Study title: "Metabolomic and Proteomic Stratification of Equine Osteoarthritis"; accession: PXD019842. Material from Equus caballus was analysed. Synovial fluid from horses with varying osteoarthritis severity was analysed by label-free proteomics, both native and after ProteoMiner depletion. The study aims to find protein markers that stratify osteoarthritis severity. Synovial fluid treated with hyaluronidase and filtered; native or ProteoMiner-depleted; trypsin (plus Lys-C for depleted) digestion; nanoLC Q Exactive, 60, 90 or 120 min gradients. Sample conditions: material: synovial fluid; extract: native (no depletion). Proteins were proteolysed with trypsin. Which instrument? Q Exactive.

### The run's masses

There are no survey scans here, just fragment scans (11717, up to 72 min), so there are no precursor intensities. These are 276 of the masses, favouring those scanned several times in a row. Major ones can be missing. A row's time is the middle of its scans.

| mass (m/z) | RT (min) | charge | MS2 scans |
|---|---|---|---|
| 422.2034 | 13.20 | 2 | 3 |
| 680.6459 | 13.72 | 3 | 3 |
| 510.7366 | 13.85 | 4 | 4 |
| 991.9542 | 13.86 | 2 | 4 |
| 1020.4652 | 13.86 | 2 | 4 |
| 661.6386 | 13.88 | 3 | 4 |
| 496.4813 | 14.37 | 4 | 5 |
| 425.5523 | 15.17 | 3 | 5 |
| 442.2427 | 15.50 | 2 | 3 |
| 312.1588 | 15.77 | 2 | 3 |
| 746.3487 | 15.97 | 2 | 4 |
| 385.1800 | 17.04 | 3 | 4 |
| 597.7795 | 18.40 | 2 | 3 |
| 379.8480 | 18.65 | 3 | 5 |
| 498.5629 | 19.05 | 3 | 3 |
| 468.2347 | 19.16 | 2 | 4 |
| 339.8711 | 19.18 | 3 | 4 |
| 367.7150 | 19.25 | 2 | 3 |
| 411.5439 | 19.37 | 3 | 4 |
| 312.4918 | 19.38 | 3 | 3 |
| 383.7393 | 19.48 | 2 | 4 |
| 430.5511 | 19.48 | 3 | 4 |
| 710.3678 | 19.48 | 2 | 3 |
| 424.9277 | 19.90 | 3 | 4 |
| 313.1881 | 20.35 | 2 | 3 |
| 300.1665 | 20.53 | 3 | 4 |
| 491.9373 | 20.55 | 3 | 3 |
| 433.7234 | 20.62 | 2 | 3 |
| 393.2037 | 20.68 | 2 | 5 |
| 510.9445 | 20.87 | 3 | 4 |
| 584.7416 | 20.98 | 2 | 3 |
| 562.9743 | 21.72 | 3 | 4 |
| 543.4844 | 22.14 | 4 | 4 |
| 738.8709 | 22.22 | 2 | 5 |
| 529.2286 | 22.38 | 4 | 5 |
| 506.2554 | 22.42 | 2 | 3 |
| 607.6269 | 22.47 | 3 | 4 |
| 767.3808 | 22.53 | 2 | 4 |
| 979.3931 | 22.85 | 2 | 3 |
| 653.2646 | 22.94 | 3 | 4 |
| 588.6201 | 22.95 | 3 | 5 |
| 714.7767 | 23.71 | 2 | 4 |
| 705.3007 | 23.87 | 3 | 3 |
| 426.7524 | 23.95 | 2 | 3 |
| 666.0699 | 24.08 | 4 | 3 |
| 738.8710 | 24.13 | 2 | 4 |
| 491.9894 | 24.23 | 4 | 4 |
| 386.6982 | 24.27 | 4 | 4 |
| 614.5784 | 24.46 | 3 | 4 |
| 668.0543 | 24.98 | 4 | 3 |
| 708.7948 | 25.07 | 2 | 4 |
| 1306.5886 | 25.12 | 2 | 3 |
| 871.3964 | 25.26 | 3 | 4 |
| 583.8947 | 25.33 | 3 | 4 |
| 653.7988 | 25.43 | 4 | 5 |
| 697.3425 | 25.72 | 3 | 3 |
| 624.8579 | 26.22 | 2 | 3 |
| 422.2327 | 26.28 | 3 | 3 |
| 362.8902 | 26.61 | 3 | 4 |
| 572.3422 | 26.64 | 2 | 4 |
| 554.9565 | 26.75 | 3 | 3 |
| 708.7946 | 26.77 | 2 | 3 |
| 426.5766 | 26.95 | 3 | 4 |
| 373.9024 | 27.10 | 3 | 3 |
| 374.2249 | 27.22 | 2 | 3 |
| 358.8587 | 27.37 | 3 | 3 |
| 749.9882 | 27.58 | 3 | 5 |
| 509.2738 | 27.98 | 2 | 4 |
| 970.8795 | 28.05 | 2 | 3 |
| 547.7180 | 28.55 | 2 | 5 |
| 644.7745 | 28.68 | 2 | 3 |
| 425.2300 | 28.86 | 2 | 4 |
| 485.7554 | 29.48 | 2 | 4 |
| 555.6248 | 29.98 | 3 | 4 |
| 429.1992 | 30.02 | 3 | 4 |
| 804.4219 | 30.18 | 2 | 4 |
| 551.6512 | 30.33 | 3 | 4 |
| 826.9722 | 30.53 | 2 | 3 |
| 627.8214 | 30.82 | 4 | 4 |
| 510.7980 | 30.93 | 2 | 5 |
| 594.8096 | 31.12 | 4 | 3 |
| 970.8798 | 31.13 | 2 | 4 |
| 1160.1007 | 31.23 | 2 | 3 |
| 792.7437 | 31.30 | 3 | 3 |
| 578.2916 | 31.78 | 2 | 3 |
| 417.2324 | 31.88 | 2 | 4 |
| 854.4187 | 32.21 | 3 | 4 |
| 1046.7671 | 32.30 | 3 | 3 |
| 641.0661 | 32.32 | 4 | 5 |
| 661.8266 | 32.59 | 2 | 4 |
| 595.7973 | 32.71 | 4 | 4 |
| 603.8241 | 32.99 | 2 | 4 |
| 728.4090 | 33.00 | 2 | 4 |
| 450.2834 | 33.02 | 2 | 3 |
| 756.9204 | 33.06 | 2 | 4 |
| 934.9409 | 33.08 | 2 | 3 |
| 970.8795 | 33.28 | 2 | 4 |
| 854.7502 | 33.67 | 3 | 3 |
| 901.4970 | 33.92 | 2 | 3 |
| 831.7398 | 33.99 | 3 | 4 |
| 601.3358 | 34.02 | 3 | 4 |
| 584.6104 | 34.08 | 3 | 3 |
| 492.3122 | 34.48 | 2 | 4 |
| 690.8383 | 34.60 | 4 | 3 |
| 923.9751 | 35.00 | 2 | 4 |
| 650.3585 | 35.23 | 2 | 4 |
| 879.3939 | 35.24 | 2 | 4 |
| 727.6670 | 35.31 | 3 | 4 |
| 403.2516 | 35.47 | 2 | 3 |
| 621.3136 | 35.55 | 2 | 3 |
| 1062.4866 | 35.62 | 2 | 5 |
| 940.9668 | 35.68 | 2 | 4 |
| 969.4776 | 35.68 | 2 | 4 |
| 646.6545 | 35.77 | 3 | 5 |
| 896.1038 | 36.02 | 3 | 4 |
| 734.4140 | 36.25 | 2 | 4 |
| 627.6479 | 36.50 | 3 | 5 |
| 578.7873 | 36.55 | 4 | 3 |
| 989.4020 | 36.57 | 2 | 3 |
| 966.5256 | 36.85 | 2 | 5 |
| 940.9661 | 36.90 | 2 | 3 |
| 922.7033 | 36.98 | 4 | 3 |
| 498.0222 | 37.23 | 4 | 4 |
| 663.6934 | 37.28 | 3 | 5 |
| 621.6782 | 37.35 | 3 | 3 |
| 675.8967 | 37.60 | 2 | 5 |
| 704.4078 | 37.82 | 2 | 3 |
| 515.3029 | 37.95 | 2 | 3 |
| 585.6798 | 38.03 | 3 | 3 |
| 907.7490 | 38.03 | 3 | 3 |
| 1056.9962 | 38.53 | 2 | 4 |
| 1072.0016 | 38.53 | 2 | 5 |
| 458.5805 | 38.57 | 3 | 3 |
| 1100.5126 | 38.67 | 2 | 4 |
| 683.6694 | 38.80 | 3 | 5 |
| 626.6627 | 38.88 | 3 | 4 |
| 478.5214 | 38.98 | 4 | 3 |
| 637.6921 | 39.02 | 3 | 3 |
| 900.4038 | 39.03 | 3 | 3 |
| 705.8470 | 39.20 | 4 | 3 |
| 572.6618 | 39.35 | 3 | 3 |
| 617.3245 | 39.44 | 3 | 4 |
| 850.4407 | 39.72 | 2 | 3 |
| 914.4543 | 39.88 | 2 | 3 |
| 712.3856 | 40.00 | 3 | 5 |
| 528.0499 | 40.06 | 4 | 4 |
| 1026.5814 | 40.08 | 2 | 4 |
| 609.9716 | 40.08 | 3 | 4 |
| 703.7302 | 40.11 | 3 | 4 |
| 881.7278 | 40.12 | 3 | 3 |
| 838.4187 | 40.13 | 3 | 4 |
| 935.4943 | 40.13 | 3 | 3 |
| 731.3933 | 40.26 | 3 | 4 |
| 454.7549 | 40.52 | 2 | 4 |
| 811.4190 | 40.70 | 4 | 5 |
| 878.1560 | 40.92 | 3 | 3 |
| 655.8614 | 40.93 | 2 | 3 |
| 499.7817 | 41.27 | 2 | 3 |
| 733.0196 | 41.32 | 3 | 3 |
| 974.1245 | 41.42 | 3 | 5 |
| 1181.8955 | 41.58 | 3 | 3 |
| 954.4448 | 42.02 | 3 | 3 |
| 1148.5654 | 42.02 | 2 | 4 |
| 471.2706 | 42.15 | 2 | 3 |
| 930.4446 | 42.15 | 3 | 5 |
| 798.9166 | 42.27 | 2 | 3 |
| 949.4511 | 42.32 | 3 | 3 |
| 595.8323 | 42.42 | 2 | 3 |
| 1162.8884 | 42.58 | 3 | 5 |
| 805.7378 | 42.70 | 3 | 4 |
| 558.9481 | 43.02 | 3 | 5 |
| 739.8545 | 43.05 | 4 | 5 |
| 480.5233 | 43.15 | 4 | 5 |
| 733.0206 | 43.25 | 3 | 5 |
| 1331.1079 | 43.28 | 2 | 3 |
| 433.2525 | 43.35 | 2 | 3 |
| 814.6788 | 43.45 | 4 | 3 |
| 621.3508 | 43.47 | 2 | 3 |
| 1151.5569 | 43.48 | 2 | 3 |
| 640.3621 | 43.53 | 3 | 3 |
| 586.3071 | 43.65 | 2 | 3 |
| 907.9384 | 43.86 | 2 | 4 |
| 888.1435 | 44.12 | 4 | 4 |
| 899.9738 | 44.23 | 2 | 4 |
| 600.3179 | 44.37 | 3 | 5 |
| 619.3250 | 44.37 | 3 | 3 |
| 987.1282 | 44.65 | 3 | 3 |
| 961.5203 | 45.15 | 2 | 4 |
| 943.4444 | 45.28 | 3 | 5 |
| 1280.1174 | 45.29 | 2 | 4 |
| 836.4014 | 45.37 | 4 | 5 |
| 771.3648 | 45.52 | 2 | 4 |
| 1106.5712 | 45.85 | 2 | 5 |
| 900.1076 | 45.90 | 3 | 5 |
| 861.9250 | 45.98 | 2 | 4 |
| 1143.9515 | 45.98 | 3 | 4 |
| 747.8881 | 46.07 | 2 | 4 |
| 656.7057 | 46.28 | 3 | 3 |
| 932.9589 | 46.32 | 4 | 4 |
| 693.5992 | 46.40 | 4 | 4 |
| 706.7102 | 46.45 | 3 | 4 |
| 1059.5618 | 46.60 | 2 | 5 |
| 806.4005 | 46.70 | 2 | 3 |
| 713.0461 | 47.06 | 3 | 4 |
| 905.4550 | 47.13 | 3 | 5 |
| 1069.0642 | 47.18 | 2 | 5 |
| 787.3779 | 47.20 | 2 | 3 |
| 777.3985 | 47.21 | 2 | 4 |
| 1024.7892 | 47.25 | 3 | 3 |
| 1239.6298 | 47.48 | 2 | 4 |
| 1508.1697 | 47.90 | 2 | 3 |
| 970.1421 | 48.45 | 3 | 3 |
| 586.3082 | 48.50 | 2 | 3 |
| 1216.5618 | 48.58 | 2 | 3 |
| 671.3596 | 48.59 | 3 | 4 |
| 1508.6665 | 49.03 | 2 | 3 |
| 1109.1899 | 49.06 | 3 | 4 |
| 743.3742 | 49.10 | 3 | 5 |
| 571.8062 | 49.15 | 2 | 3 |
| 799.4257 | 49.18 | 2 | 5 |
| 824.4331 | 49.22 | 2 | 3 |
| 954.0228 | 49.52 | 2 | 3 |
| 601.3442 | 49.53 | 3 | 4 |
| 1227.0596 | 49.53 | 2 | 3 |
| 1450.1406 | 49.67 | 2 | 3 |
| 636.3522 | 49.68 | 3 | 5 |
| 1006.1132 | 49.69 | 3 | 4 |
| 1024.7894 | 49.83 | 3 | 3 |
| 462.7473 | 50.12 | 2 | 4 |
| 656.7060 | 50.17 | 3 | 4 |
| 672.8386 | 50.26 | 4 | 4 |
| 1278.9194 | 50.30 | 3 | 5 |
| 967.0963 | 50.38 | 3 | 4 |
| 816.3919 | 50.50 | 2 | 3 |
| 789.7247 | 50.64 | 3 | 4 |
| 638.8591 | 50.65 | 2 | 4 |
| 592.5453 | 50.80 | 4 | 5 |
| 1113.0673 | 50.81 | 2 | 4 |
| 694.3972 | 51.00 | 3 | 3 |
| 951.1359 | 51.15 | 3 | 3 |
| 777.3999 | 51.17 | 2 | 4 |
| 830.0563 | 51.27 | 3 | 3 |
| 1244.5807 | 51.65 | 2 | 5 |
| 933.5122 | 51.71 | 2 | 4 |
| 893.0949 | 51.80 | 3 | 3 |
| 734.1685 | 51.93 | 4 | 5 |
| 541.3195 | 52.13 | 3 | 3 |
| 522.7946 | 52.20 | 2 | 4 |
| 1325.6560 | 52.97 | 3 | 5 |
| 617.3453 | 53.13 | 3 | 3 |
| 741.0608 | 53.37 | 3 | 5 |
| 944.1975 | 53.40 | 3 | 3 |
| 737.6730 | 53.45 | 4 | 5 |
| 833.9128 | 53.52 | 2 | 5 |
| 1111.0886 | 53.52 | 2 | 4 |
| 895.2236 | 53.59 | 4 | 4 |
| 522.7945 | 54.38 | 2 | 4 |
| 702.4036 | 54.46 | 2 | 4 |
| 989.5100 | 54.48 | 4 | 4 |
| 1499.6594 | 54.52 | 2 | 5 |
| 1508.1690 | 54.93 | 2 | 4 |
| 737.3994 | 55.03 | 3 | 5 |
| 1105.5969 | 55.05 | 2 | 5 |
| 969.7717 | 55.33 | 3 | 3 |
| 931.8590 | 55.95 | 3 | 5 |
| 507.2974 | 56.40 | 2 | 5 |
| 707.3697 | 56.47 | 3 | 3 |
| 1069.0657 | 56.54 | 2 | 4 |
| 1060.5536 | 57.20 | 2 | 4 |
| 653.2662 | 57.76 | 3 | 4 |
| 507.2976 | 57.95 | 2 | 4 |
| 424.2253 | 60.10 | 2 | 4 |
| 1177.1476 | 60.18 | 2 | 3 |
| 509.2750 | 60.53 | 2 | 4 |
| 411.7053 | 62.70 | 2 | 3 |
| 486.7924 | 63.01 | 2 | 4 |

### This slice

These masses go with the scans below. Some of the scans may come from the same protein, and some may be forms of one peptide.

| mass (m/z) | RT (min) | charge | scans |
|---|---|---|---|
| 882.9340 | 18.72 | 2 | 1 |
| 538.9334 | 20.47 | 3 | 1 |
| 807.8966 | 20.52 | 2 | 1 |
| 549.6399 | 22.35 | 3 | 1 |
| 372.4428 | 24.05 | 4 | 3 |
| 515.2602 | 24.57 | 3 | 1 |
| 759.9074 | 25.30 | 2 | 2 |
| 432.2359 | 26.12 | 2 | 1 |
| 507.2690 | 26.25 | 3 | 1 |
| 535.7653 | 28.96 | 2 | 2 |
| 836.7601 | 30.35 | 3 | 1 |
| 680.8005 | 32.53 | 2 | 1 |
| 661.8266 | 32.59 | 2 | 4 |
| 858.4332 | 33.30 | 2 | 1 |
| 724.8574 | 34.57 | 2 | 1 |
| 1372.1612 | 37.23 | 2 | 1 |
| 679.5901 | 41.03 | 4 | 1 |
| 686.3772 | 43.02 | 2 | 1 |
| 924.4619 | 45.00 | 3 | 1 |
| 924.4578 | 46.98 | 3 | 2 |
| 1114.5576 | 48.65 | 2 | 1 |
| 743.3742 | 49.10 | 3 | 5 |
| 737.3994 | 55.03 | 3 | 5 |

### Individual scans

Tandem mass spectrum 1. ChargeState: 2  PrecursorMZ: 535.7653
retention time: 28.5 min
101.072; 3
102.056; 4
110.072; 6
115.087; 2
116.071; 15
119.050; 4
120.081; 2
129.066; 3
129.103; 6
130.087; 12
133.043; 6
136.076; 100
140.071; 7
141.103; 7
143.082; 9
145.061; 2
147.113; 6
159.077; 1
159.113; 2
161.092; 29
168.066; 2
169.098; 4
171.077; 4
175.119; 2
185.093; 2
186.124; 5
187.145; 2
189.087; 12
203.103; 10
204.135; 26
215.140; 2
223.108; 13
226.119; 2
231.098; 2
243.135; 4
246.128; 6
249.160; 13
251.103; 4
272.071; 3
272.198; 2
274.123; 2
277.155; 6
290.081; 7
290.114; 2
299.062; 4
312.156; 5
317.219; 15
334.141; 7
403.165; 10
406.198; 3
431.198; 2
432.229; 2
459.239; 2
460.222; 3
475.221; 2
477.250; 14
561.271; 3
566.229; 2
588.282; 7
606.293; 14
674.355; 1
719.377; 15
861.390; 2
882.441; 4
Possible sequences: no reliable match

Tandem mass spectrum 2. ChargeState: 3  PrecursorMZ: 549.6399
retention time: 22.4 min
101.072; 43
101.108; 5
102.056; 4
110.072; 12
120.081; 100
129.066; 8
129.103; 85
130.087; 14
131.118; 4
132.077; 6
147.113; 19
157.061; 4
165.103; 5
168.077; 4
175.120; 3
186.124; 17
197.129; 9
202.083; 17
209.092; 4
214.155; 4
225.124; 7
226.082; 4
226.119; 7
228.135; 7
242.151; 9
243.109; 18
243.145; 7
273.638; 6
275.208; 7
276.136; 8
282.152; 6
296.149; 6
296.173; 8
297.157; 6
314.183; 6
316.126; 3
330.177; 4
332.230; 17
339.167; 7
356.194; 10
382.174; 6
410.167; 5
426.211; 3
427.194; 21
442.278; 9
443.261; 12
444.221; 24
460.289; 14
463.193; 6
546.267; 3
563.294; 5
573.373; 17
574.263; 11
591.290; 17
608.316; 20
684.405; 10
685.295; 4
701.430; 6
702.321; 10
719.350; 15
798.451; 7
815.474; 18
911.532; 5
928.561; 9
Possible sequences:
1. KNSNFQLNQLQGKK [very strong]
Protein: Serotransferrin (TF, P27425)
Peaks accounted for:
imm Q 101.072
a1 101.108
imm F 120.081
y1-18 129.103
y1-17 130.087
y1 147.113
int(GK) 186.124
int(NS) 202.083
int(QL-28) 214.155
b2-17 226.119
int(LN) 228.135
int(QL) 242.151
int(NQ) 243.109
b2 243.145
y2 275.208
int(FQ) 276.136
b5^2 296.149
int(QGK) 314.183
int(NSN) 316.126
b3 330.177
y3 332.230
int(QLN) 356.194
b4-18 426.211
b4-17 427.194
y4-18 442.278
y4-17 443.261
b4 444.221
y4 460.289
int(NSNF) 463.193
a5 563.294
y5 573.373
b5-17 574.263
b5 591.290
y6-17 684.405
y6 701.430
b6-17 702.321
b6 719.350
y7-17 798.451
y7 815.474
y8-17 911.532
y8 928.561

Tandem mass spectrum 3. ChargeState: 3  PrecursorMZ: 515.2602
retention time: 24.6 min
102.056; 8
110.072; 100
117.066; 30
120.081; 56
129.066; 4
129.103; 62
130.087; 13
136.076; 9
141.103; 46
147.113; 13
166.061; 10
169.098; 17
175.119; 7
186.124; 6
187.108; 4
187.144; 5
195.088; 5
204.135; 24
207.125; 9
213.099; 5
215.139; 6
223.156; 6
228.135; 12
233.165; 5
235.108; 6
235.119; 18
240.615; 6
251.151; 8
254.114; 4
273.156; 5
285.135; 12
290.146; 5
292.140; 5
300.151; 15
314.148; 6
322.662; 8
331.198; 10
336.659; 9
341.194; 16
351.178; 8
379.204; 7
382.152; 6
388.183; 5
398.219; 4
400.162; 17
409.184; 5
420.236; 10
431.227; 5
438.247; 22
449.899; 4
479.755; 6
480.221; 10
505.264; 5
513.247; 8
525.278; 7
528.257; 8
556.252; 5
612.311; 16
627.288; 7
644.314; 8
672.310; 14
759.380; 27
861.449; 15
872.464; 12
Possible sequences:
1. [Carbamidomethyl]-SKDFHLFSSPHGK [weak]
2. SK[Carbamidomethyl]DFHLFSSPHGK [very weak]
Localization is not certain.
Protein: Serotransferrin (TF, P27425), if the peptide is right
Peaks accounted for under the best match:
imm H 110.072
a1 117.066
imm F 120.081
y1-18 129.103
y1-17 130.087
y1 147.113
y2-18 186.124
y2-17 187.108
int(HG) 195.088
y2 204.135
int(PH-28) 207.125
int(HL-28) 223.156
int(FS) 235.108
int(PH) 235.119
int(HL) 251.151
b2 273.156
int(FH) 285.135
int(PHG) 292.140
b5^2 336.659
y3 341.194
b3 388.183
int(FHL) 398.219
int(DFH) 400.162
int(SSPH) 409.184
y4-18 420.236
y4 438.247
y9^2 505.264
int(DFHL) 513.247
y5 525.278
int(KDFH) 528.257
y6 612.311
a5 644.314
b5 672.310
y7 759.380
y8 872.464

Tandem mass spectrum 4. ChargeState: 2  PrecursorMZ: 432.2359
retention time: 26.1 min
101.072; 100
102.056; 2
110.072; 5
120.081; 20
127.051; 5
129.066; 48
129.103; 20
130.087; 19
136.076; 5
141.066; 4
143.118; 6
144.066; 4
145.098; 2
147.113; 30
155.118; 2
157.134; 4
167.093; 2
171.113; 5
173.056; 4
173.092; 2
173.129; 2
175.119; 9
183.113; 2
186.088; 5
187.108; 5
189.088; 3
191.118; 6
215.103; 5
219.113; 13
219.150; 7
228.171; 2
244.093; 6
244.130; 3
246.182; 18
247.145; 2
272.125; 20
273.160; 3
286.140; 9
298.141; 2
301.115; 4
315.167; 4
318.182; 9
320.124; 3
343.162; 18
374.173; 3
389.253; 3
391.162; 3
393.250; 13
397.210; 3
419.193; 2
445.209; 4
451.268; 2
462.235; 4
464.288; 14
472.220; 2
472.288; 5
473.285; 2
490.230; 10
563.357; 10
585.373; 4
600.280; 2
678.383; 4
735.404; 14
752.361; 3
Possible sequences:
1. [Carbamidomethyl]-AGDVAFVK [strong]
Protein: Serotransferrin (TF, P27425) (or a close relative)
Peaks accounted for:
a1 101.072
imm F 120.081
b1 129.066
y1-18 129.103
y1-17 130.087
int(VA-28) 143.118
y1 147.113
int(VA) 171.113
int(GD) 173.056
b2 186.088
int(DV-28) 187.108
int(AF-28) 191.118
int(DV) 215.103
int(AF) 219.113
int(FV-28) 219.150
y2-18 228.171
y2 246.182
int(FV) 247.145
int(GDV) 272.125
int(DVA) 286.140
b3 301.115
int(VAF) 318.182
int(GDVA) 343.162
y3 393.250
y4 464.288
y5 563.357
b6-18 600.280
y6 678.383
y7 735.404

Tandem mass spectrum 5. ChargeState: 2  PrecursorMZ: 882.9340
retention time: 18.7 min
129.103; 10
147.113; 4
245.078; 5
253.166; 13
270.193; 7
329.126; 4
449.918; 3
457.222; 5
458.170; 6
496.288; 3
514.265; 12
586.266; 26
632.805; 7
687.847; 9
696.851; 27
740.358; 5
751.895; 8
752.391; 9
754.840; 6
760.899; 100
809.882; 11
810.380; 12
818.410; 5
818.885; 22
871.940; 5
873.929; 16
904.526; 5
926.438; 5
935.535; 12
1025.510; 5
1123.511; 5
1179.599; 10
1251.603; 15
Possible sequences:
1. EDIRPEVPKDEC[Carbamidomethyl]KK with a sodium ion in place of a proton (+21.982 Da) (unlocalised) [strong]
Protein: Serotransferrin (TF, P27425)
Peaks accounted for:
y1-18 129.103
y1 147.113
b2 245.078
int(IR) 270.193
int(IRPE) 496.288
b4 514.265
y4 586.266
b6 740.358
y12-18^2 751.895
y12-17^2 752.391
y12^2 760.899
b13^2 809.882
b13^2 isotope 810.380
y13^2 818.410
precursor-18^2 873.929
y7 926.438
y8 1025.510
b10 1179.599
y10 1251.603

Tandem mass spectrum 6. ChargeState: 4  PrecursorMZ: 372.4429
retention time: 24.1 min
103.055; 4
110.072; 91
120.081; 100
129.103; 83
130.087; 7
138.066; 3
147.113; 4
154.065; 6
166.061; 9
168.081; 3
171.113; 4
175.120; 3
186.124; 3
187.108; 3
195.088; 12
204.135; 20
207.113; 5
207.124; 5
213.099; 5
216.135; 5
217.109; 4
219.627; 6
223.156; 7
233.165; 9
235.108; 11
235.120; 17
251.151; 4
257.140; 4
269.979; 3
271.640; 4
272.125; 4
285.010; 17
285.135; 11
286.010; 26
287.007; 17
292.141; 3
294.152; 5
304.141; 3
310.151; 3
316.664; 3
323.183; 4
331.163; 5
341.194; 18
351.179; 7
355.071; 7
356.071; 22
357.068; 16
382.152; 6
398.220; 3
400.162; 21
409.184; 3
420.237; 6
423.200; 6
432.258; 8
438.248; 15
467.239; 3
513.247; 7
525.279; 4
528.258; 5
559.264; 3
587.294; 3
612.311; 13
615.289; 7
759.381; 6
Possible sequences:
1. SKDFHLFSSPHGK [very strong]
Protein: Serotransferrin (TF, P27425)
Peaks accounted for:
imm H 110.072
imm F 120.081
y1-18 129.103
y1-17 130.087
y1 147.113
y2-18 186.124
y2-17 187.108
int(HG) 195.088
y2 204.135
int(FS-28) 207.113
int(PH-28) 207.124
b2 216.135
y4^2 219.627
int(HL-28) 223.156
int(FS) 235.108
int(PH) 235.120
int(HL) 251.151
int(FH-28) 257.140
int(SSP) 272.125
int(FH) 285.135
int(PHG) 292.141
y3-18 323.183
b3 331.163
y3 341.194
int(FHL) 398.220
int(DFH) 400.162
int(SSPH) 409.184
y4-18 420.237
y4 438.248
y12^3 467.239
int(DFHL) 513.247
y5 525.279
int(KDFH) 528.258
a5 587.294
y6 612.311
b5 615.289
y7 759.381

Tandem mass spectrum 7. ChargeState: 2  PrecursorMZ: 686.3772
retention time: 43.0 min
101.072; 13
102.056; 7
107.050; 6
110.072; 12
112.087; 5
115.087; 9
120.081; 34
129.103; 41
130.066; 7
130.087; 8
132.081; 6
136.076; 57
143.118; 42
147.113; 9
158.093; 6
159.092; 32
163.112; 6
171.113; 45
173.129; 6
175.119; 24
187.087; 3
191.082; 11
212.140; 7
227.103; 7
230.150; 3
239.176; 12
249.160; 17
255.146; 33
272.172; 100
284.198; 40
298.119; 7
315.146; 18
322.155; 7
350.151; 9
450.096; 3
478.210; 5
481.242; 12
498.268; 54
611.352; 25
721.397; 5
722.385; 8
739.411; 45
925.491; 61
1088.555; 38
Possible sequences:
1. GLLYWQLPEPR [very strong]
Protein: Serotransferrin (TF, P27425)
Peaks accounted for:
imm Q 101.072
imm E 102.056
imm R-17 112.087
imm Y 136.076
a2 143.118
y1-17 158.093
imm W 159.092
b2 171.113
y1 175.119
int(PE) 227.103
y2-17 255.146
y2 272.172
b3 284.198
int(WQ) 315.146
int(YW-28) 322.155
int(YW) 350.151
int(YWQ) 478.210
y4-17 481.242
y4 498.268
y5 611.352
y6-18 721.397
y6-17 722.385
y6 739.411
y7 925.491
y8 1088.555

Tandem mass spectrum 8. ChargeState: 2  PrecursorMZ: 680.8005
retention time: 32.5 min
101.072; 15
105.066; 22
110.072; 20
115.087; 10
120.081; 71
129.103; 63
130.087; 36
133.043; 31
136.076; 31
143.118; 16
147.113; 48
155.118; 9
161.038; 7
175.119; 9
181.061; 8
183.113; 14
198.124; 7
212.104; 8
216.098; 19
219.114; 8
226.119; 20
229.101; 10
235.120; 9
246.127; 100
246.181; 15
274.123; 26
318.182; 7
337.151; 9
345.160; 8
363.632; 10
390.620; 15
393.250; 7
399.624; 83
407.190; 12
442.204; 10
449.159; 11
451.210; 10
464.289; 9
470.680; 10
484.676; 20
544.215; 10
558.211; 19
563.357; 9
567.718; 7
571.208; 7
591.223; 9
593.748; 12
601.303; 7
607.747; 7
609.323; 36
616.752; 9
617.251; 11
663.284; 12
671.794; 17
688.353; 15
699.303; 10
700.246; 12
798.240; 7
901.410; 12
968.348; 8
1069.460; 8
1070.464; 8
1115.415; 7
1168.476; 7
Against scan 4, this peptide measures about 497.13 Da heavier. Shared peaks include that scan's y1, y2, y3, y4 and y5. Shifted by that mass: scan 4's b3 to 798.240 (b8 here).
Possible sequences:
1. C[Carbamidomethyl]LADGAGDVAFVK, carrying a calcium ion in place of two protons (+37.947 Da) at an undetermined site [strong]
Protein: Serotransferrin (TF, P27425)
Peaks accounted for:
imm F 120.081
y1-18 129.103
y1-17 130.087
a1 133.043
y1 147.113
int(AF) 219.114
a2 246.127
y2 246.181
b2 274.123
int(VAF) 318.182
b3 345.160
y3 393.250
y9-18^2 442.204
y9^2 451.210
y4 464.289
y5 563.357
precursor-18^2 671.794
y6-17 699.303
b8 798.240
y9 901.410
b10 968.348
y11-18 1069.460
y11-18 isotope 1070.464
b11 1115.415

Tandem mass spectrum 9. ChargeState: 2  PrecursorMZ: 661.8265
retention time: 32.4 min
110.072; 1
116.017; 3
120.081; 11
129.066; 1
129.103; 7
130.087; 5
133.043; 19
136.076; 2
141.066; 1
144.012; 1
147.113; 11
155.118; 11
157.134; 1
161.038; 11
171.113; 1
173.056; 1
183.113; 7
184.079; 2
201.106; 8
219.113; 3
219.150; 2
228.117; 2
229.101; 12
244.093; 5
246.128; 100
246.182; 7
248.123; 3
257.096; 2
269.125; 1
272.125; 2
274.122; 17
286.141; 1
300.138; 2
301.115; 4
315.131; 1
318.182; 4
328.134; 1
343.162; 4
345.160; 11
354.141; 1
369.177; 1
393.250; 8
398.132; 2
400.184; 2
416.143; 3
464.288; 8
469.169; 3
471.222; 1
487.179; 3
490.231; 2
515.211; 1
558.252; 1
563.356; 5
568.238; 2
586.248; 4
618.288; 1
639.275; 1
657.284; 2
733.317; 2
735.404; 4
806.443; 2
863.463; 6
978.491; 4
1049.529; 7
Compared with scan 8, the neutral mass is about 37.95 Da lighter. Shared peaks include that scan's b2, b3, y1, y2, y3, y4 and y5. Moved by the same mass: scan 8's y9 to 863.463.
Possible sequences:
1. C[Carbamidomethyl]LADGAGDVAFVK [very strong]
Protein: Serotransferrin (TF, P27425)
Peaks accounted for:
imm F 120.081
int(GA) 129.066
y1-18 129.103
y1-17 130.087
a1 133.043
y1 147.113
int(VA) 171.113
int(DG) 173.056
int(AF) 219.113
int(ADG) 244.093
a2 246.128
y2 246.182
int(GDV) 272.125
b2 274.122
int(DVA) 286.141
int(DGAG) 301.115
int(ADGA) 315.131
int(VAF) 318.182
int(AGDV) 343.162
b3 345.160
y3 393.250
y4 464.288
y5 563.356
y7 735.404
y8 806.443
y9 863.463
y10 978.491
y11 1049.529

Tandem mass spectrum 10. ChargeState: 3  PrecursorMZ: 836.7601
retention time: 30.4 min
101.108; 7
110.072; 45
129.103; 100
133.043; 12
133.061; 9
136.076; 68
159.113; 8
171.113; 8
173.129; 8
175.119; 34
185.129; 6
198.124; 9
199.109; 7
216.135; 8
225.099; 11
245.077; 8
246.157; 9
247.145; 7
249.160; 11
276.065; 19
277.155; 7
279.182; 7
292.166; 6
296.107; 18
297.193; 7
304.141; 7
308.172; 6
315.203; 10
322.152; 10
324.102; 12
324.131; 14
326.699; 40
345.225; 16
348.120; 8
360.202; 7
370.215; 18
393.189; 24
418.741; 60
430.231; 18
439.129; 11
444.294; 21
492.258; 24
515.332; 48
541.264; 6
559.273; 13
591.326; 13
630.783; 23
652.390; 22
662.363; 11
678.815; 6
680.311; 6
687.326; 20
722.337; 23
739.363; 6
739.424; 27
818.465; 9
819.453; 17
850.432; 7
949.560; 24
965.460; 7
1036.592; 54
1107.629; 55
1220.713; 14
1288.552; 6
Possible sequences:
1. KSVDEYKDC[Carbamidomethyl]YLASIPSHAVVAR [very strong]
Protein: Serotransferrin (TF, P27425)
Peaks accounted for:
a1 101.108
imm H 110.072
imm C(cam) 133.043
imm Y 136.076
int(AV) 171.113
y1 175.119
int(LA) 185.129
b2-18 198.124
b2-17 199.109
b2 216.135
int(SH) 225.099
int(DE) 245.077
y2 246.157
int(YL-28) 249.160
int(DC[Carbamidomethyl]) 276.065
int(YL) 277.155
int(YK) 292.166
int(C[Carbamidomethyl]Y-28) 296.107
b3-18 297.193
int(PSH-18) 304.141
int(HAV) 308.172
b3 315.203
int(PSH) 322.152
int(C[Carbamidomethyl]Y) 324.102
y6^2 326.699
y3 345.225
y7^2 370.215
int(PSHA) 393.189
y8^2 418.741
b4 430.231
int(DC[Carbamidomethyl]Y) 439.129
y4 444.294
int(PSHAV) 492.258
y5 515.332
b5-18 541.264
b5 559.273
int(PSHAVV) 591.326
y6 652.390
b6 722.337
y7 739.424
y8-18 818.465
y8-17 819.453
b7 850.432
y9 949.560
b8 965.460
y10 1036.592
y11 1107.629
y12 1220.713
b10 1288.552

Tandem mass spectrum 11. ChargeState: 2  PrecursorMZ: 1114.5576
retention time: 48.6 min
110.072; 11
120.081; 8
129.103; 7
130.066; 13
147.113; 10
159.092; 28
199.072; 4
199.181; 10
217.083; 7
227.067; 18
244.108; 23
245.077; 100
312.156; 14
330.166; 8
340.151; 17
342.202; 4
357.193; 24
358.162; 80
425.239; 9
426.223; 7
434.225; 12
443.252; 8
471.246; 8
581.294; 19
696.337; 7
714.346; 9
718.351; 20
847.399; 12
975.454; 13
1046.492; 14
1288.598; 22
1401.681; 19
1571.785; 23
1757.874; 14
Possible sequences:
1. EDLIWGLLNQAQEHFGTEK [very strong]
Protein: Serotransferrin (TF, P27425)
Peaks accounted for:
imm H 110.072
imm F 120.081
y1-18 129.103
y1 147.113
imm W 159.092
a2 217.083
b2-18 227.067
int(WG) 244.108
b2 245.077
a3 330.166
b3-18 340.151
int(DLI) 342.202
int(IWG) 357.193
b3 358.162
y4 434.225
a4 443.252
b4 471.246
y5 581.294
b6-18 696.337
b6 714.346
y6 718.351
y7 847.399
y8 975.454
y9 1046.492
y11 1288.598
y12 1401.681
y14 1571.785
y15 1757.874

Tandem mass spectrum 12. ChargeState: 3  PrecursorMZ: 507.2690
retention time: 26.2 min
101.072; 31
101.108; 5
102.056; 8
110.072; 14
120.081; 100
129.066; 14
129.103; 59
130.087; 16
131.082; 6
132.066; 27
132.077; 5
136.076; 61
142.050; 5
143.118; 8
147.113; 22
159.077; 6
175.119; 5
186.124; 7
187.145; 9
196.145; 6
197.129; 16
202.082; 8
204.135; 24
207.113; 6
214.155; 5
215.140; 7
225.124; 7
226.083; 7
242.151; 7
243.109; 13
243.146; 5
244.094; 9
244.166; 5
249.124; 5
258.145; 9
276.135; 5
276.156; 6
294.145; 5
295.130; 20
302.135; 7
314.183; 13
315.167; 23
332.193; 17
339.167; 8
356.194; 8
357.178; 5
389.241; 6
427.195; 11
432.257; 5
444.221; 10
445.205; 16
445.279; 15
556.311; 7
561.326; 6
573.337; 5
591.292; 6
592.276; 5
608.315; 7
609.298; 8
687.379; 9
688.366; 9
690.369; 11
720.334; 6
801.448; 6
Possible sequences:
1. KNSN[Deamidated]FQLNQLQGK [weak]
2. KNSNFQLN[Deamidated]QLQGK [very weak]
3. KNSNFQ[Deamidated]LNQLQGK [very weak]
4. KN[Deamidated]SNFQLNQLQGK [very weak]
Localization is not certain.
Protein: Serotransferrin (TF, P27425)
Peaks accounted for under the best match:
imm Q 101.072
a1 101.108
imm F 120.081
y1-18 129.103
y1-17 130.087
y1 147.113
y2-18 186.124
y2 204.135
b2 243.146
y3-18 314.183
y3-17 315.167
y3 332.193
int(QLN) 356.194
b4-18 427.195
b4 445.205
y4 445.279
y5-17 556.311
y5 573.337
b5 592.276
y6 687.379
b6 720.334

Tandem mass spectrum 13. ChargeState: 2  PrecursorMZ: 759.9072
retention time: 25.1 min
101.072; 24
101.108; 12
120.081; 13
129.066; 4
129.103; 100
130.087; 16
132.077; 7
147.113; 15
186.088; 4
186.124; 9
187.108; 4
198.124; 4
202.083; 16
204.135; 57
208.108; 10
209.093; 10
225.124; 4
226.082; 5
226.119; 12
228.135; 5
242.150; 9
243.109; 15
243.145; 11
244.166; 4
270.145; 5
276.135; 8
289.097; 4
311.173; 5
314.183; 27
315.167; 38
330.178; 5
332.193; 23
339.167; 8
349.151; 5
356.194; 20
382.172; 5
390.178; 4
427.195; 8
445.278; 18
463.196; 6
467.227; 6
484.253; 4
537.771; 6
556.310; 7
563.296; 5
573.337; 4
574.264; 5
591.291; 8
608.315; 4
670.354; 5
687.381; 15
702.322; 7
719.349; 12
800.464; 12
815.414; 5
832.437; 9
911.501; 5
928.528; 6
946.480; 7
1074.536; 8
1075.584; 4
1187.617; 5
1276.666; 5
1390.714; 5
Against scan 2, the neutral mass is about 128.10 Da lighter. The peaks in common include that scan's b2, b3, b5, b6 and y1. Moved by the same mass: that scan's y3 to 204.135 (y2 here), y4 to 332.193 (y3 here), y5 to 445.278 (y4 here), y6 to 573.337 (y5 here), y7 to 687.381 (y6 here).
Possible sequences:
1. KNSNFQLNQLQGK [very strong]
Protein: Serotransferrin (TF, P27425)
Peaks accounted for:
imm Q 101.072
a1 101.108
imm F 120.081
y1-18 129.103
y1-17 130.087
y1 147.113
int(QG) 186.088
y2-18 186.124
y2-17 187.108
int(NS) 202.083
y2 204.135
b2-17 226.119
int(LN) 228.135
int(QL) 242.150
int(NQ) 243.109
b2 243.145
int(FQ) 276.135
y3-18 314.183
y3-17 315.167
b3 330.178
y3 332.193
int(SNF) 349.151
int(QLN) 356.194
int(NFQ) 390.178
b4-17 427.195
y4 445.278
int(NSNF) 463.196
int(QLNQ) 484.253
b9^2 537.771
y5-17 556.310
a5 563.296
y5 573.337
b5-17 574.264
b5 591.291
y6-17 670.354
y6 687.381
b6-17 702.322
b6 719.349
y7 800.464
b7-17 815.414
b7 832.437
y8-17 911.501
y8 928.528
b8 946.480
b9 1074.536
y9 1075.584
b10 1187.617
y11 1276.666
y12 1390.714

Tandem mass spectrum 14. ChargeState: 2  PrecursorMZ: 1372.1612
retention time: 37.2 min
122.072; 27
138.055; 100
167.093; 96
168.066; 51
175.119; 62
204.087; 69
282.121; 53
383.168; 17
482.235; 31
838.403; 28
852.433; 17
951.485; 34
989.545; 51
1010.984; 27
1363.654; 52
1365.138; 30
Possible sequences:
1. [Carbamidomethyl]-HSTVLENLPQEADRDEYQLLC[Carbamidomethyl]R [very weak]
2. H[Carbamidomethyl]STVLENLPQEADRDEYQLLC[Carbamidomethyl]R [very weak]
Localization is not certain.
Protein: Serotransferrin (TF, P27425), if the peptide is right
Peaks accounted for under the best match:
a1 167.093
y1 175.119
b2 282.121
b3 383.168
b4 482.235
b7 838.403
y6 852.433
b8 951.485
precursor-17^2 1363.654

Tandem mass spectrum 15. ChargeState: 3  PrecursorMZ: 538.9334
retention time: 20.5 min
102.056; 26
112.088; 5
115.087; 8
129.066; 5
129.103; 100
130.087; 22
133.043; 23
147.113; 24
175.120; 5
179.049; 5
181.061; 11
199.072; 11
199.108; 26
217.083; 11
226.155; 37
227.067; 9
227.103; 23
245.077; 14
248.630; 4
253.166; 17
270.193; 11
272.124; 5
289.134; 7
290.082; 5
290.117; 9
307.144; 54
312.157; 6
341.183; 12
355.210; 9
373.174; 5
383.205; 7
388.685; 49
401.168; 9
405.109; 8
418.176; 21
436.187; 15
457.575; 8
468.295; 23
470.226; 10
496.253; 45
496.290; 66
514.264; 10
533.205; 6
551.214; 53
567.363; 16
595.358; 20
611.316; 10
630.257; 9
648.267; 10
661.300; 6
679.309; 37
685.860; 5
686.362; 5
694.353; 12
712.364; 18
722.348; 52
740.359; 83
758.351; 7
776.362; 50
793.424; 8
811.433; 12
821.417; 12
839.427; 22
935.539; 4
Compared with scan 5, the neutral mass is about 150.08 Da lighter. Recurring here: scan 5's b2, b4, b6 and y1. Shifted by that mass, divided by the ion's charge: that scan's y4 to 436.187 (y3 here), y7 to 776.362 (y6 here), y12^2 to 685.860 (y11^2 here).
Possible sequences:
1. EDIRPEVPKDEC[Carbamidomethyl]K [very strong]
Protein: Serotransferrin (TF, P27425)
Peaks accounted for:
a1 102.056
imm R-17 112.088
y1-18 129.103
y1-17 130.087
imm C(cam) 133.043
y1 147.113
int(PE-28) 199.108
a2 217.083
int(PK) 226.155
b2-18 227.067
int(PE) 227.103
b2 245.077
b4-18^2 248.630
int(IR) 270.193
y2-18 289.134
int(EC[Carbamidomethyl]) 290.082
y2-17 290.117
y2 307.144
int(PKD) 341.183
int(KDE) 373.174
int(RPE) 383.205
y6^2 388.685
int(DEC[Carbamidomethyl]) 405.109
y3-18 418.176
y3 436.187
y11^3 457.575
int(PKDE) 470.226
b4-18 496.253
int(IRPE) 496.290
b4 514.264
y4-18 533.205
y4 551.214
b5 611.316
int(PKDEC[Carbamidomethyl]) 630.257
y5-18 661.300
y5 679.309
y11^2 685.860
y11^2 isotope 686.362
a6 712.364
b6-18 722.348
b6 740.359
y6-18 758.351
y6 776.362
a7 811.433
b7-18 821.417
b7 839.427

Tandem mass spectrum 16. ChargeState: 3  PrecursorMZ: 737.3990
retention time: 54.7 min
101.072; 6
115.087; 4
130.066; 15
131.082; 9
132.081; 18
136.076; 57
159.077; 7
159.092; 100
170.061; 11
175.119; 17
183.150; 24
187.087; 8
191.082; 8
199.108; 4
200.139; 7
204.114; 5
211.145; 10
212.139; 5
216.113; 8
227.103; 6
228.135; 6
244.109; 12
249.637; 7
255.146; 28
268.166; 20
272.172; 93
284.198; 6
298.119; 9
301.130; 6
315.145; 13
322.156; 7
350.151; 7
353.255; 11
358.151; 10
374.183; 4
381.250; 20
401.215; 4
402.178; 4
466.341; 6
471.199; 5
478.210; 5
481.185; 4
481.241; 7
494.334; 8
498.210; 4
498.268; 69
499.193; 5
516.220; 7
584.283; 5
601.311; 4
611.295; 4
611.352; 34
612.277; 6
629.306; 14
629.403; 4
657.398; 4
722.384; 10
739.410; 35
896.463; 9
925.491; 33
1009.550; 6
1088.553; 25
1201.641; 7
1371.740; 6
Against scan 7, the neutral mass is about 838.44 Da heavier. The peaks in common include scan 7's y1, y2, y4, y5, y6, y7 and y8. Shifted by that mass: that scan's b2 to 1009.550 (b10 here).
Possible sequences:
1. SAGWNIPIGLLYWQLPEPR [very strong]
Protein: Serotransferrin (TF, P27425)
Peaks accounted for:
imm Q 101.072
a2 131.082
imm Y 136.076
b2 159.077
imm W 159.092
y1 175.119
int(IP-28) 183.150
int(PE-28) 199.108
int(NI-28) 200.139
int(IP) 211.145
int(GW-28) 216.113
int(PE) 227.103
int(NI) 228.135
int(GW) 244.109
y4^2 249.637
y2-17 255.146
int(PIG) 268.166
y2 272.172
int(IGL) 284.198
int(WN) 301.130
int(WQ) 315.145
int(YW-28) 322.156
int(YW) 350.151
int(GWN) 358.151
a4 374.183
int(IPIG) 381.250
y3 401.215
b4 402.178
int(YWQ) 478.210
y4-17 481.241
int(PIGLL) 494.334
b5-18 498.210
y4 498.268
b5-17 499.193
b5 516.220
a6 601.311
b6-18 611.295
y5 611.352
b6-17 612.277
b6 629.306
int(PIGLLY) 657.398
y6-17 722.384
y6 739.410
b9 896.463
y7 925.491
b10 1009.550
y8 1088.553
y9 1201.641
y11 1371.740

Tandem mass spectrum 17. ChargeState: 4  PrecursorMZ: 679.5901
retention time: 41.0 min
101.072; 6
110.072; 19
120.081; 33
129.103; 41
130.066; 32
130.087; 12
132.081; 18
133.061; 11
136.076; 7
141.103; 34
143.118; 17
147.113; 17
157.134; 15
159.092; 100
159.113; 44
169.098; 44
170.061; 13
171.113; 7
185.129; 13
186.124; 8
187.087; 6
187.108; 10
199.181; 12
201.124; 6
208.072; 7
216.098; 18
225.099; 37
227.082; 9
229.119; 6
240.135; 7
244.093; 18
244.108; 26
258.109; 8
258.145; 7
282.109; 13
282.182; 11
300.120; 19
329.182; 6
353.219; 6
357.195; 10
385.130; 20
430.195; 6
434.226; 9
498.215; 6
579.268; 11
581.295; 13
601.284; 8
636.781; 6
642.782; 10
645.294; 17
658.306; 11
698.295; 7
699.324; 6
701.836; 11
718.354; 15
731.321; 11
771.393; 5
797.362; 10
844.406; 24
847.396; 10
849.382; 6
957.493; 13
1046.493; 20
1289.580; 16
Against scan 11, the neutral mass is about 487.23 Da heavier. Recurring here: scan 11's y1, y4, y5, y6, y7 and y9.
Possible sequences:
1. SVDGKEDLIWGLLN[Deamidated]QAQEHFGTEK [strong]
2. SVDGKEDLIWGLLNQ[Deamidated]AQEHFGTEK [very weak]
Localization is not certain.
Protein: Serotransferrin (TF, P27425)
Peaks accounted for under the best match:
imm Q 101.072
imm H 110.072
imm F 120.081
y1-18 129.103
y1-17 130.087
int(GL-28) 143.118
y1 147.113
imm W 159.092
a2 159.113
b2-18 169.098
int(GL) 171.113
int(GK) 186.124
b2 187.108
int(DL-28) 201.124
int(N[Deamidated]Q-28) 216.098
int(DL) 229.119
int(N[Deamidated]Q) 244.093
int(WG) 244.108
int(QE) 258.109
y2-18 258.145
int(IWG) 357.195
int(DGKE) 430.195
y4 434.226
y10-17^2 579.268
y5 581.295
y11-17^2 636.781
y11^2 645.294
y12^2 701.836
y6 718.354
b7 731.321
b14^2 771.393
b8 844.406
y7 847.396
b9 957.493
y9 1046.493
y11 1289.580

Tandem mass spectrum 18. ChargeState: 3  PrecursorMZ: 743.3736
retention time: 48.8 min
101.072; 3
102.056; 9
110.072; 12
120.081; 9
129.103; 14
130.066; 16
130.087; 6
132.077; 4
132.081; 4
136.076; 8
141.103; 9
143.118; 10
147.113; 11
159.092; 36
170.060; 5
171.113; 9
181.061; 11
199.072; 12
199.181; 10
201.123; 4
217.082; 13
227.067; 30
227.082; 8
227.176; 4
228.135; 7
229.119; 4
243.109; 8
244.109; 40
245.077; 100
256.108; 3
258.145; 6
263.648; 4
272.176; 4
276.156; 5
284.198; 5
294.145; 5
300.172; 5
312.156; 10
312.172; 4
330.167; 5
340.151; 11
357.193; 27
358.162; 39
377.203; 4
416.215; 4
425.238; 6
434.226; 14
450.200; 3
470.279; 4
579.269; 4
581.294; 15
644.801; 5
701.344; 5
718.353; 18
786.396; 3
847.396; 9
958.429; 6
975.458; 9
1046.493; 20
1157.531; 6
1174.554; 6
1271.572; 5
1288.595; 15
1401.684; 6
The same neutral mass as scan 11, in a different charge state and at about the same time. Recurring here: scan 11's y4, y5, y6, y7, y8, y9, y11 and y12.
Possible sequences:
1. EDLIWGLLNQAQEHFGTEK [very strong]
Protein: Serotransferrin (TF, P27425)
Peaks accounted for:
imm Q 101.072
a1 102.056
imm H 110.072
imm F 120.081
y1-18 129.103
y1-17 130.087
int(GL-28) 143.118
y1 147.113
imm W 159.092
int(GL) 171.113
int(LI-28) 199.181
int(DL-28) 201.123
a2 217.082
b2-18 227.067
int(LI) 227.176
int(LN) 228.135
int(DL) 229.119
int(NQ) 243.109
int(WG) 244.109
b2 245.077
y2-18 258.145
int(IW-28) 272.176
y2 276.156
int(GLL) 284.198
int(IW) 300.172
a3 330.167
b3-18 340.151
int(IWG) 357.193
b3 358.162
y3 377.203
y4-18 416.215
y4 434.226
int(LIWG) 470.279
y10-17^2 579.269
y5 581.294
y11^2 644.801
y12^2 701.344
y6 718.353
y14^2 786.396
y7 847.396
y8-17 958.429
y8 975.458
y9 1046.493
y10-17 1157.531
y10 1174.554
y11-17 1271.572
y11 1288.595
y12 1401.684

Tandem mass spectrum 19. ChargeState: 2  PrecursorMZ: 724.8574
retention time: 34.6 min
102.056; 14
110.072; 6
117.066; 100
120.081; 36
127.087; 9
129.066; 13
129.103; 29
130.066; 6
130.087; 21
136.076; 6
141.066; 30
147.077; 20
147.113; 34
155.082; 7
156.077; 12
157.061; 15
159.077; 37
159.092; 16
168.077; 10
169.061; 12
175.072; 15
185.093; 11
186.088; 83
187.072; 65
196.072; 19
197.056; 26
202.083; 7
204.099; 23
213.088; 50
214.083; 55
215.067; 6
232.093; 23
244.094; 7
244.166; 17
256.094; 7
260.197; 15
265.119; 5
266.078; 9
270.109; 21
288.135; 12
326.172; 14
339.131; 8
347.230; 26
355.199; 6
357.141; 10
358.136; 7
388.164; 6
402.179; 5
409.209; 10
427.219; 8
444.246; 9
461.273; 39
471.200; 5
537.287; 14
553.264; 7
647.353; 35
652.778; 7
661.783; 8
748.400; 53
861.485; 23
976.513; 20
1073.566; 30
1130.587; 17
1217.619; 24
Possible sequences:
1. [Carbamidomethyl]-SSSGPDLTWNSLK [moderate]
Protein: a variant or close relative of Serotransferrin (TF, P27425), if the peptide is right
Peaks accounted for:
a1 117.066
int(GP-28) 127.087
y1-18 129.103
y1-17 130.087
int(SS-28) 147.077
y1 147.113
int(GP) 155.082
int(SS-18) 157.061
imm W 159.092
int(SS) 175.072
int(PD-28) 185.093
int(NS) 202.083
a2 204.099
int(PD) 213.088
b2-18 214.083
b2 232.093
y2 260.197
int(GPD) 270.109
int(TW) 288.135
int(PDL) 326.172
y3 347.230
int(SGPD) 357.141
b4-18 358.136
int(WNS) 388.164
int(TWN) 402.179
int(PDLT) 427.219
y4-17 444.246
y4 461.273
y9^2 537.287
y5 647.353
y6 748.400
y7 861.485
y8 976.513
y9 1073.566
y10 1130.587
y11 1217.619

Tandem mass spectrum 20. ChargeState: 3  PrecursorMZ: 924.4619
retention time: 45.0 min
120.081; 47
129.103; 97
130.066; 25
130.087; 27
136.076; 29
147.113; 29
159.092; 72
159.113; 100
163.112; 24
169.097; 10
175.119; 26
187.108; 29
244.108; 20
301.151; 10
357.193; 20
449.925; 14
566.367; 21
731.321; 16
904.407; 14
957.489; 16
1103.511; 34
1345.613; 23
Possible sequences:
1. SVDGKEDLIWGLLNQAQEH[Carbamidomethyl]FGTEK [very weak]
2. SVDGKEDLIWGLLNQAQEHFGTE[Carbamidomethyl]K [very weak]
3. SVDGKEDLIWGLLNQAQE[Carbamidomethyl]HFGTEK [very weak]
Localization is not certain.
Protein: Serotransferrin (TF, P27425), if the peptide is right
Peaks accounted for under the best match:
imm F 120.081
y1-18 129.103
y2-17^2 130.066
y1-17 130.087
y1 147.113
imm W 159.092
a2 159.113
b2-18 169.097
b2 187.108
int(WG) 244.108
int(DGK) 301.151
int(IWG) 357.193
b7 731.321
b9 957.489
y9 1103.511
y11 1345.613

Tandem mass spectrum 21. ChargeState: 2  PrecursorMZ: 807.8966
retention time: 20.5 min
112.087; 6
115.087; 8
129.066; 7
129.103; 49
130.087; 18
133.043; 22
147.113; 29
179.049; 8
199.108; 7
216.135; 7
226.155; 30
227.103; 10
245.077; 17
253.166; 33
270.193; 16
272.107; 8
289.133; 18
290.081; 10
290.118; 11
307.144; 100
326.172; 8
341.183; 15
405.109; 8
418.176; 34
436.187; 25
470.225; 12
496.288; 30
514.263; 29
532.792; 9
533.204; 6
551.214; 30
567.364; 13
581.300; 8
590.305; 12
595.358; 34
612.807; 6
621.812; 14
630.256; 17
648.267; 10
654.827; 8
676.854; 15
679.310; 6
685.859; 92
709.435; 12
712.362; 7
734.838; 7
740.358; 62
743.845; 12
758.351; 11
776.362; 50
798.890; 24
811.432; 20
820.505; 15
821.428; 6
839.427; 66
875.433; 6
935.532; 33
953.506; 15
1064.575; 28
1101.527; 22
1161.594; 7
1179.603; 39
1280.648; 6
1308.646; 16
The same neutral mass as scan 15, in a different charge state and at about the same time. Shared peaks include that scan's b7, y1, y2, y3, y4, y5, y6 and y11^2.
Possible sequences:
1. EDIRPEVPKDEC[Carbamidomethyl]K [very strong]
Protein: Serotransferrin (TF, P27425)
Peaks accounted for:
imm R-17 112.087
y1-18 129.103
y1-17 130.087
imm C(cam) 133.043
y1 147.113
int(PE-28) 199.108
int(PK) 226.155
int(PE) 227.103
b2 245.077
int(IR) 270.193
y2-18 289.133
int(EC[Carbamidomethyl]) 290.081
y2-17 290.118
y2 307.144
int(PEV) 326.172
int(PKD) 341.183
int(DEC[Carbamidomethyl]) 405.109
y3-18 418.176
y3 436.187
int(PKDE) 470.225
int(IRPE) 496.288
b4 514.263
b9^2 532.792
y4-18 533.204
y4 551.214
b10-18^2 581.300
b10^2 590.305
int(PKDEC[Carbamidomethyl]) 630.256
b11^2 654.827
y11-18^2 676.854
y5 679.310
y11^2 685.859
a6 712.362
b12^2 734.838
b6 740.358
y6-18 758.351
y6 776.362
precursor-18^2 798.890
a7 811.432
b7 839.427
y7 875.433
b9 1064.575
y9 1101.527
b10-18 1161.594
b10 1179.603
a11 1280.648
b11 1308.646

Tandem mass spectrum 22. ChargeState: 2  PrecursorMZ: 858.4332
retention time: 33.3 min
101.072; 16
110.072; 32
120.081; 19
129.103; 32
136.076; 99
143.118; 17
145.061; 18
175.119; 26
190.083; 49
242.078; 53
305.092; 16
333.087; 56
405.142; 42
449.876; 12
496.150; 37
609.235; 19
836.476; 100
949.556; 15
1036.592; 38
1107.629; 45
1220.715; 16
Relative to scan 10, this peptide measures about 792.41 Da lighter. Recurring here: that scan's y1, y9, y10, y11 and y12. Shifted by that mass: scan 10's b10 to 496.150 (b3 here).
Possible sequences:
1. [Carbamidomethyl]-DC[Carbamidomethyl]YLASIPSHAVVAR [weak]
2. D[Carbamidomethyl]C[Carbamidomethyl]YLASIPSHAVVAR [very weak]
Localization is not certain.
Protein: Serotransferrin (TF, P27425)
Peaks accounted for under the best match:
imm H 110.072
imm Y 136.076
a1 145.061
y1 175.119
a2 305.092
b2 333.087
b3 496.150
b4 609.235
y8 836.476
y9 949.556
y10 1036.592
y11 1107.629
y12 1220.715

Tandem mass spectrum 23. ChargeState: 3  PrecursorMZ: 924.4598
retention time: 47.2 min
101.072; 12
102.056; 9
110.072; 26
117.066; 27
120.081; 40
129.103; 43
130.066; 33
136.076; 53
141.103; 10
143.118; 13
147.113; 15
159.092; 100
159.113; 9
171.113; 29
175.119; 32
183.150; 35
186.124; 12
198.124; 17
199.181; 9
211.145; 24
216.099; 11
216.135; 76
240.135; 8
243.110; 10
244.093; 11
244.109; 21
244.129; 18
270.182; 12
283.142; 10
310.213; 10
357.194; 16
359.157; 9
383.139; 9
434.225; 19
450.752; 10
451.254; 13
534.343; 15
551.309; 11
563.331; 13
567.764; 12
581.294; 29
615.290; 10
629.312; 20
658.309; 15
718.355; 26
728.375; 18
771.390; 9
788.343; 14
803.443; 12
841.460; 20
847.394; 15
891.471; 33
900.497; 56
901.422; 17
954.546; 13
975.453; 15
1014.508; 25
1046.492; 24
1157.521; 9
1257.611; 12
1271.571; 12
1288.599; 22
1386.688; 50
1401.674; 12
Compared with scan 17, the neutral mass is about 56.03 Da heavier. Shared peaks include that scan's y1, y4, y5, y6, y7 and y9.
Possible sequences:
1. [Carbamidomethyl]-SVDGKEDLIWGLLNQAQEHFGTEK [weak]
Protein: Serotransferrin (TF, P27425), if the peptide is right
Peaks accounted for:
imm Q 101.072
imm E 102.056
imm H 110.072
a1 117.066
imm F 120.081
y1-18 129.103
y2-17^2 130.066
int(GL-28) 143.118
y1 147.113
imm W 159.092
int(GL) 171.113
int(GK) 186.124
a2 216.135
int(NQ) 243.110
int(WG) 244.109
b2 244.129
int(IWG) 357.194
b3 359.157
y4 434.225
y5 581.294
b11^2 629.312
y6 718.355
b7 788.343
y7 847.394
b8 901.422
y8 975.453
b9 1014.508
y9 1046.492
y10-17 1157.521
b11 1257.611
y11-17 1271.571
y11 1288.599
y12 1401.674

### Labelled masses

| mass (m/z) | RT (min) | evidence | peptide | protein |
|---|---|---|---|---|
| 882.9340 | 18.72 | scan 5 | EDIRPEVPKDEC[Carbamidomethyl]KK + a sodium ion in place of a proton (+21.982 Da) (site open) | TF |
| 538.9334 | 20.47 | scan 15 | EDIRPEVPKDEC[Carbamidomethyl]K | TF |
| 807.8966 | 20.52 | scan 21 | EDIRPEVPKDEC[Carbamidomethyl]K | TF |
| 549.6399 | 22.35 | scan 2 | KNSNFQLNQLQGKK | TF |
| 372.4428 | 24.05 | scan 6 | SKDFHLFSSPHGK | TF |
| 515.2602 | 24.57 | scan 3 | [Carbamidomethyl]-SKDFHLFSSPHGK (uncertain) | TF, if the peptide is right |
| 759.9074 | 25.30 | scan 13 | KNSNFQLNQLQGK | TF |
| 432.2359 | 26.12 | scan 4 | [Carbamidomethyl]-AGDVAFVK | TF (or a close relative) |
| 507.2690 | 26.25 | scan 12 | KNSN[Deamidated]FQLNQLQGK (site uncertain) | TF |
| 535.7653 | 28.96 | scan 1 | no label | - |
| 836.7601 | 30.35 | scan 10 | KSVDEYKDC[Carbamidomethyl]YLASIPSHAVVAR | TF |
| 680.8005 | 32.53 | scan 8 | C[Carbamidomethyl]LADGAGDVAFVK + a calcium ion in place of two protons (+37.947 Da) (site open) | TF |
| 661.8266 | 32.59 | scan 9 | C[Carbamidomethyl]LADGAGDVAFVK | TF |
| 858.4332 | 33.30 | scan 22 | [Carbamidomethyl]-DC[Carbamidomethyl]YLASIPSHAVVAR (site uncertain) | TF |
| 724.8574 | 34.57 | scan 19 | [Carbamidomethyl]-SSSGPDLTWNSLK (uncertain) | a variant or close relative of TF, if the peptide is right |
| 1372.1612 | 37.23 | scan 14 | [Carbamidomethyl]-HSTVLENLPQEADRDEYQLLC[Carbamidomethyl]R (only a guess) | TF, if the peptide is right |
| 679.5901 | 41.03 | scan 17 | SVDGKEDLIWGLLN[Deamidated]QAQEHFGTEK (site uncertain) | TF |
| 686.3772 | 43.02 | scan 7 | GLLYWQLPEPR | TF |
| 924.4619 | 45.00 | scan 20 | SVDGKEDLIWGLLNQAQEH[Carbamidomethyl]FGTEK (only a guess) | TF, if the peptide is right |
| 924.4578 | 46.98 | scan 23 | [Carbamidomethyl]-SVDGKEDLIWGLLNQAQEHFGTEK (uncertain) | TF, if the peptide is right |
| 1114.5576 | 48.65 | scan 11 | EDLIWGLLNQAQEHFGTEK | TF |
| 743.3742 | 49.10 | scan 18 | EDLIWGLLNQAQEHFGTEK | TF |
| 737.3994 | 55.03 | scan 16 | SAGWNIPIGLLYWQLPEPR | TF |

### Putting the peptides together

- Scans 2, 4, 5, 6, 7, 8, 9, 10, 11, 12, 13, 15, 16, 17, 18, 21 and 22: 13 peptides of Serotransferrin (TF, P27425). These scans cover residues 119-132, 141-159, 215-227, 254-312 and 349-362 of its 706 residues. 1 of the peptides could also come from a close relative. Scans 3, 14, 19, 20 and 23 may belong here too.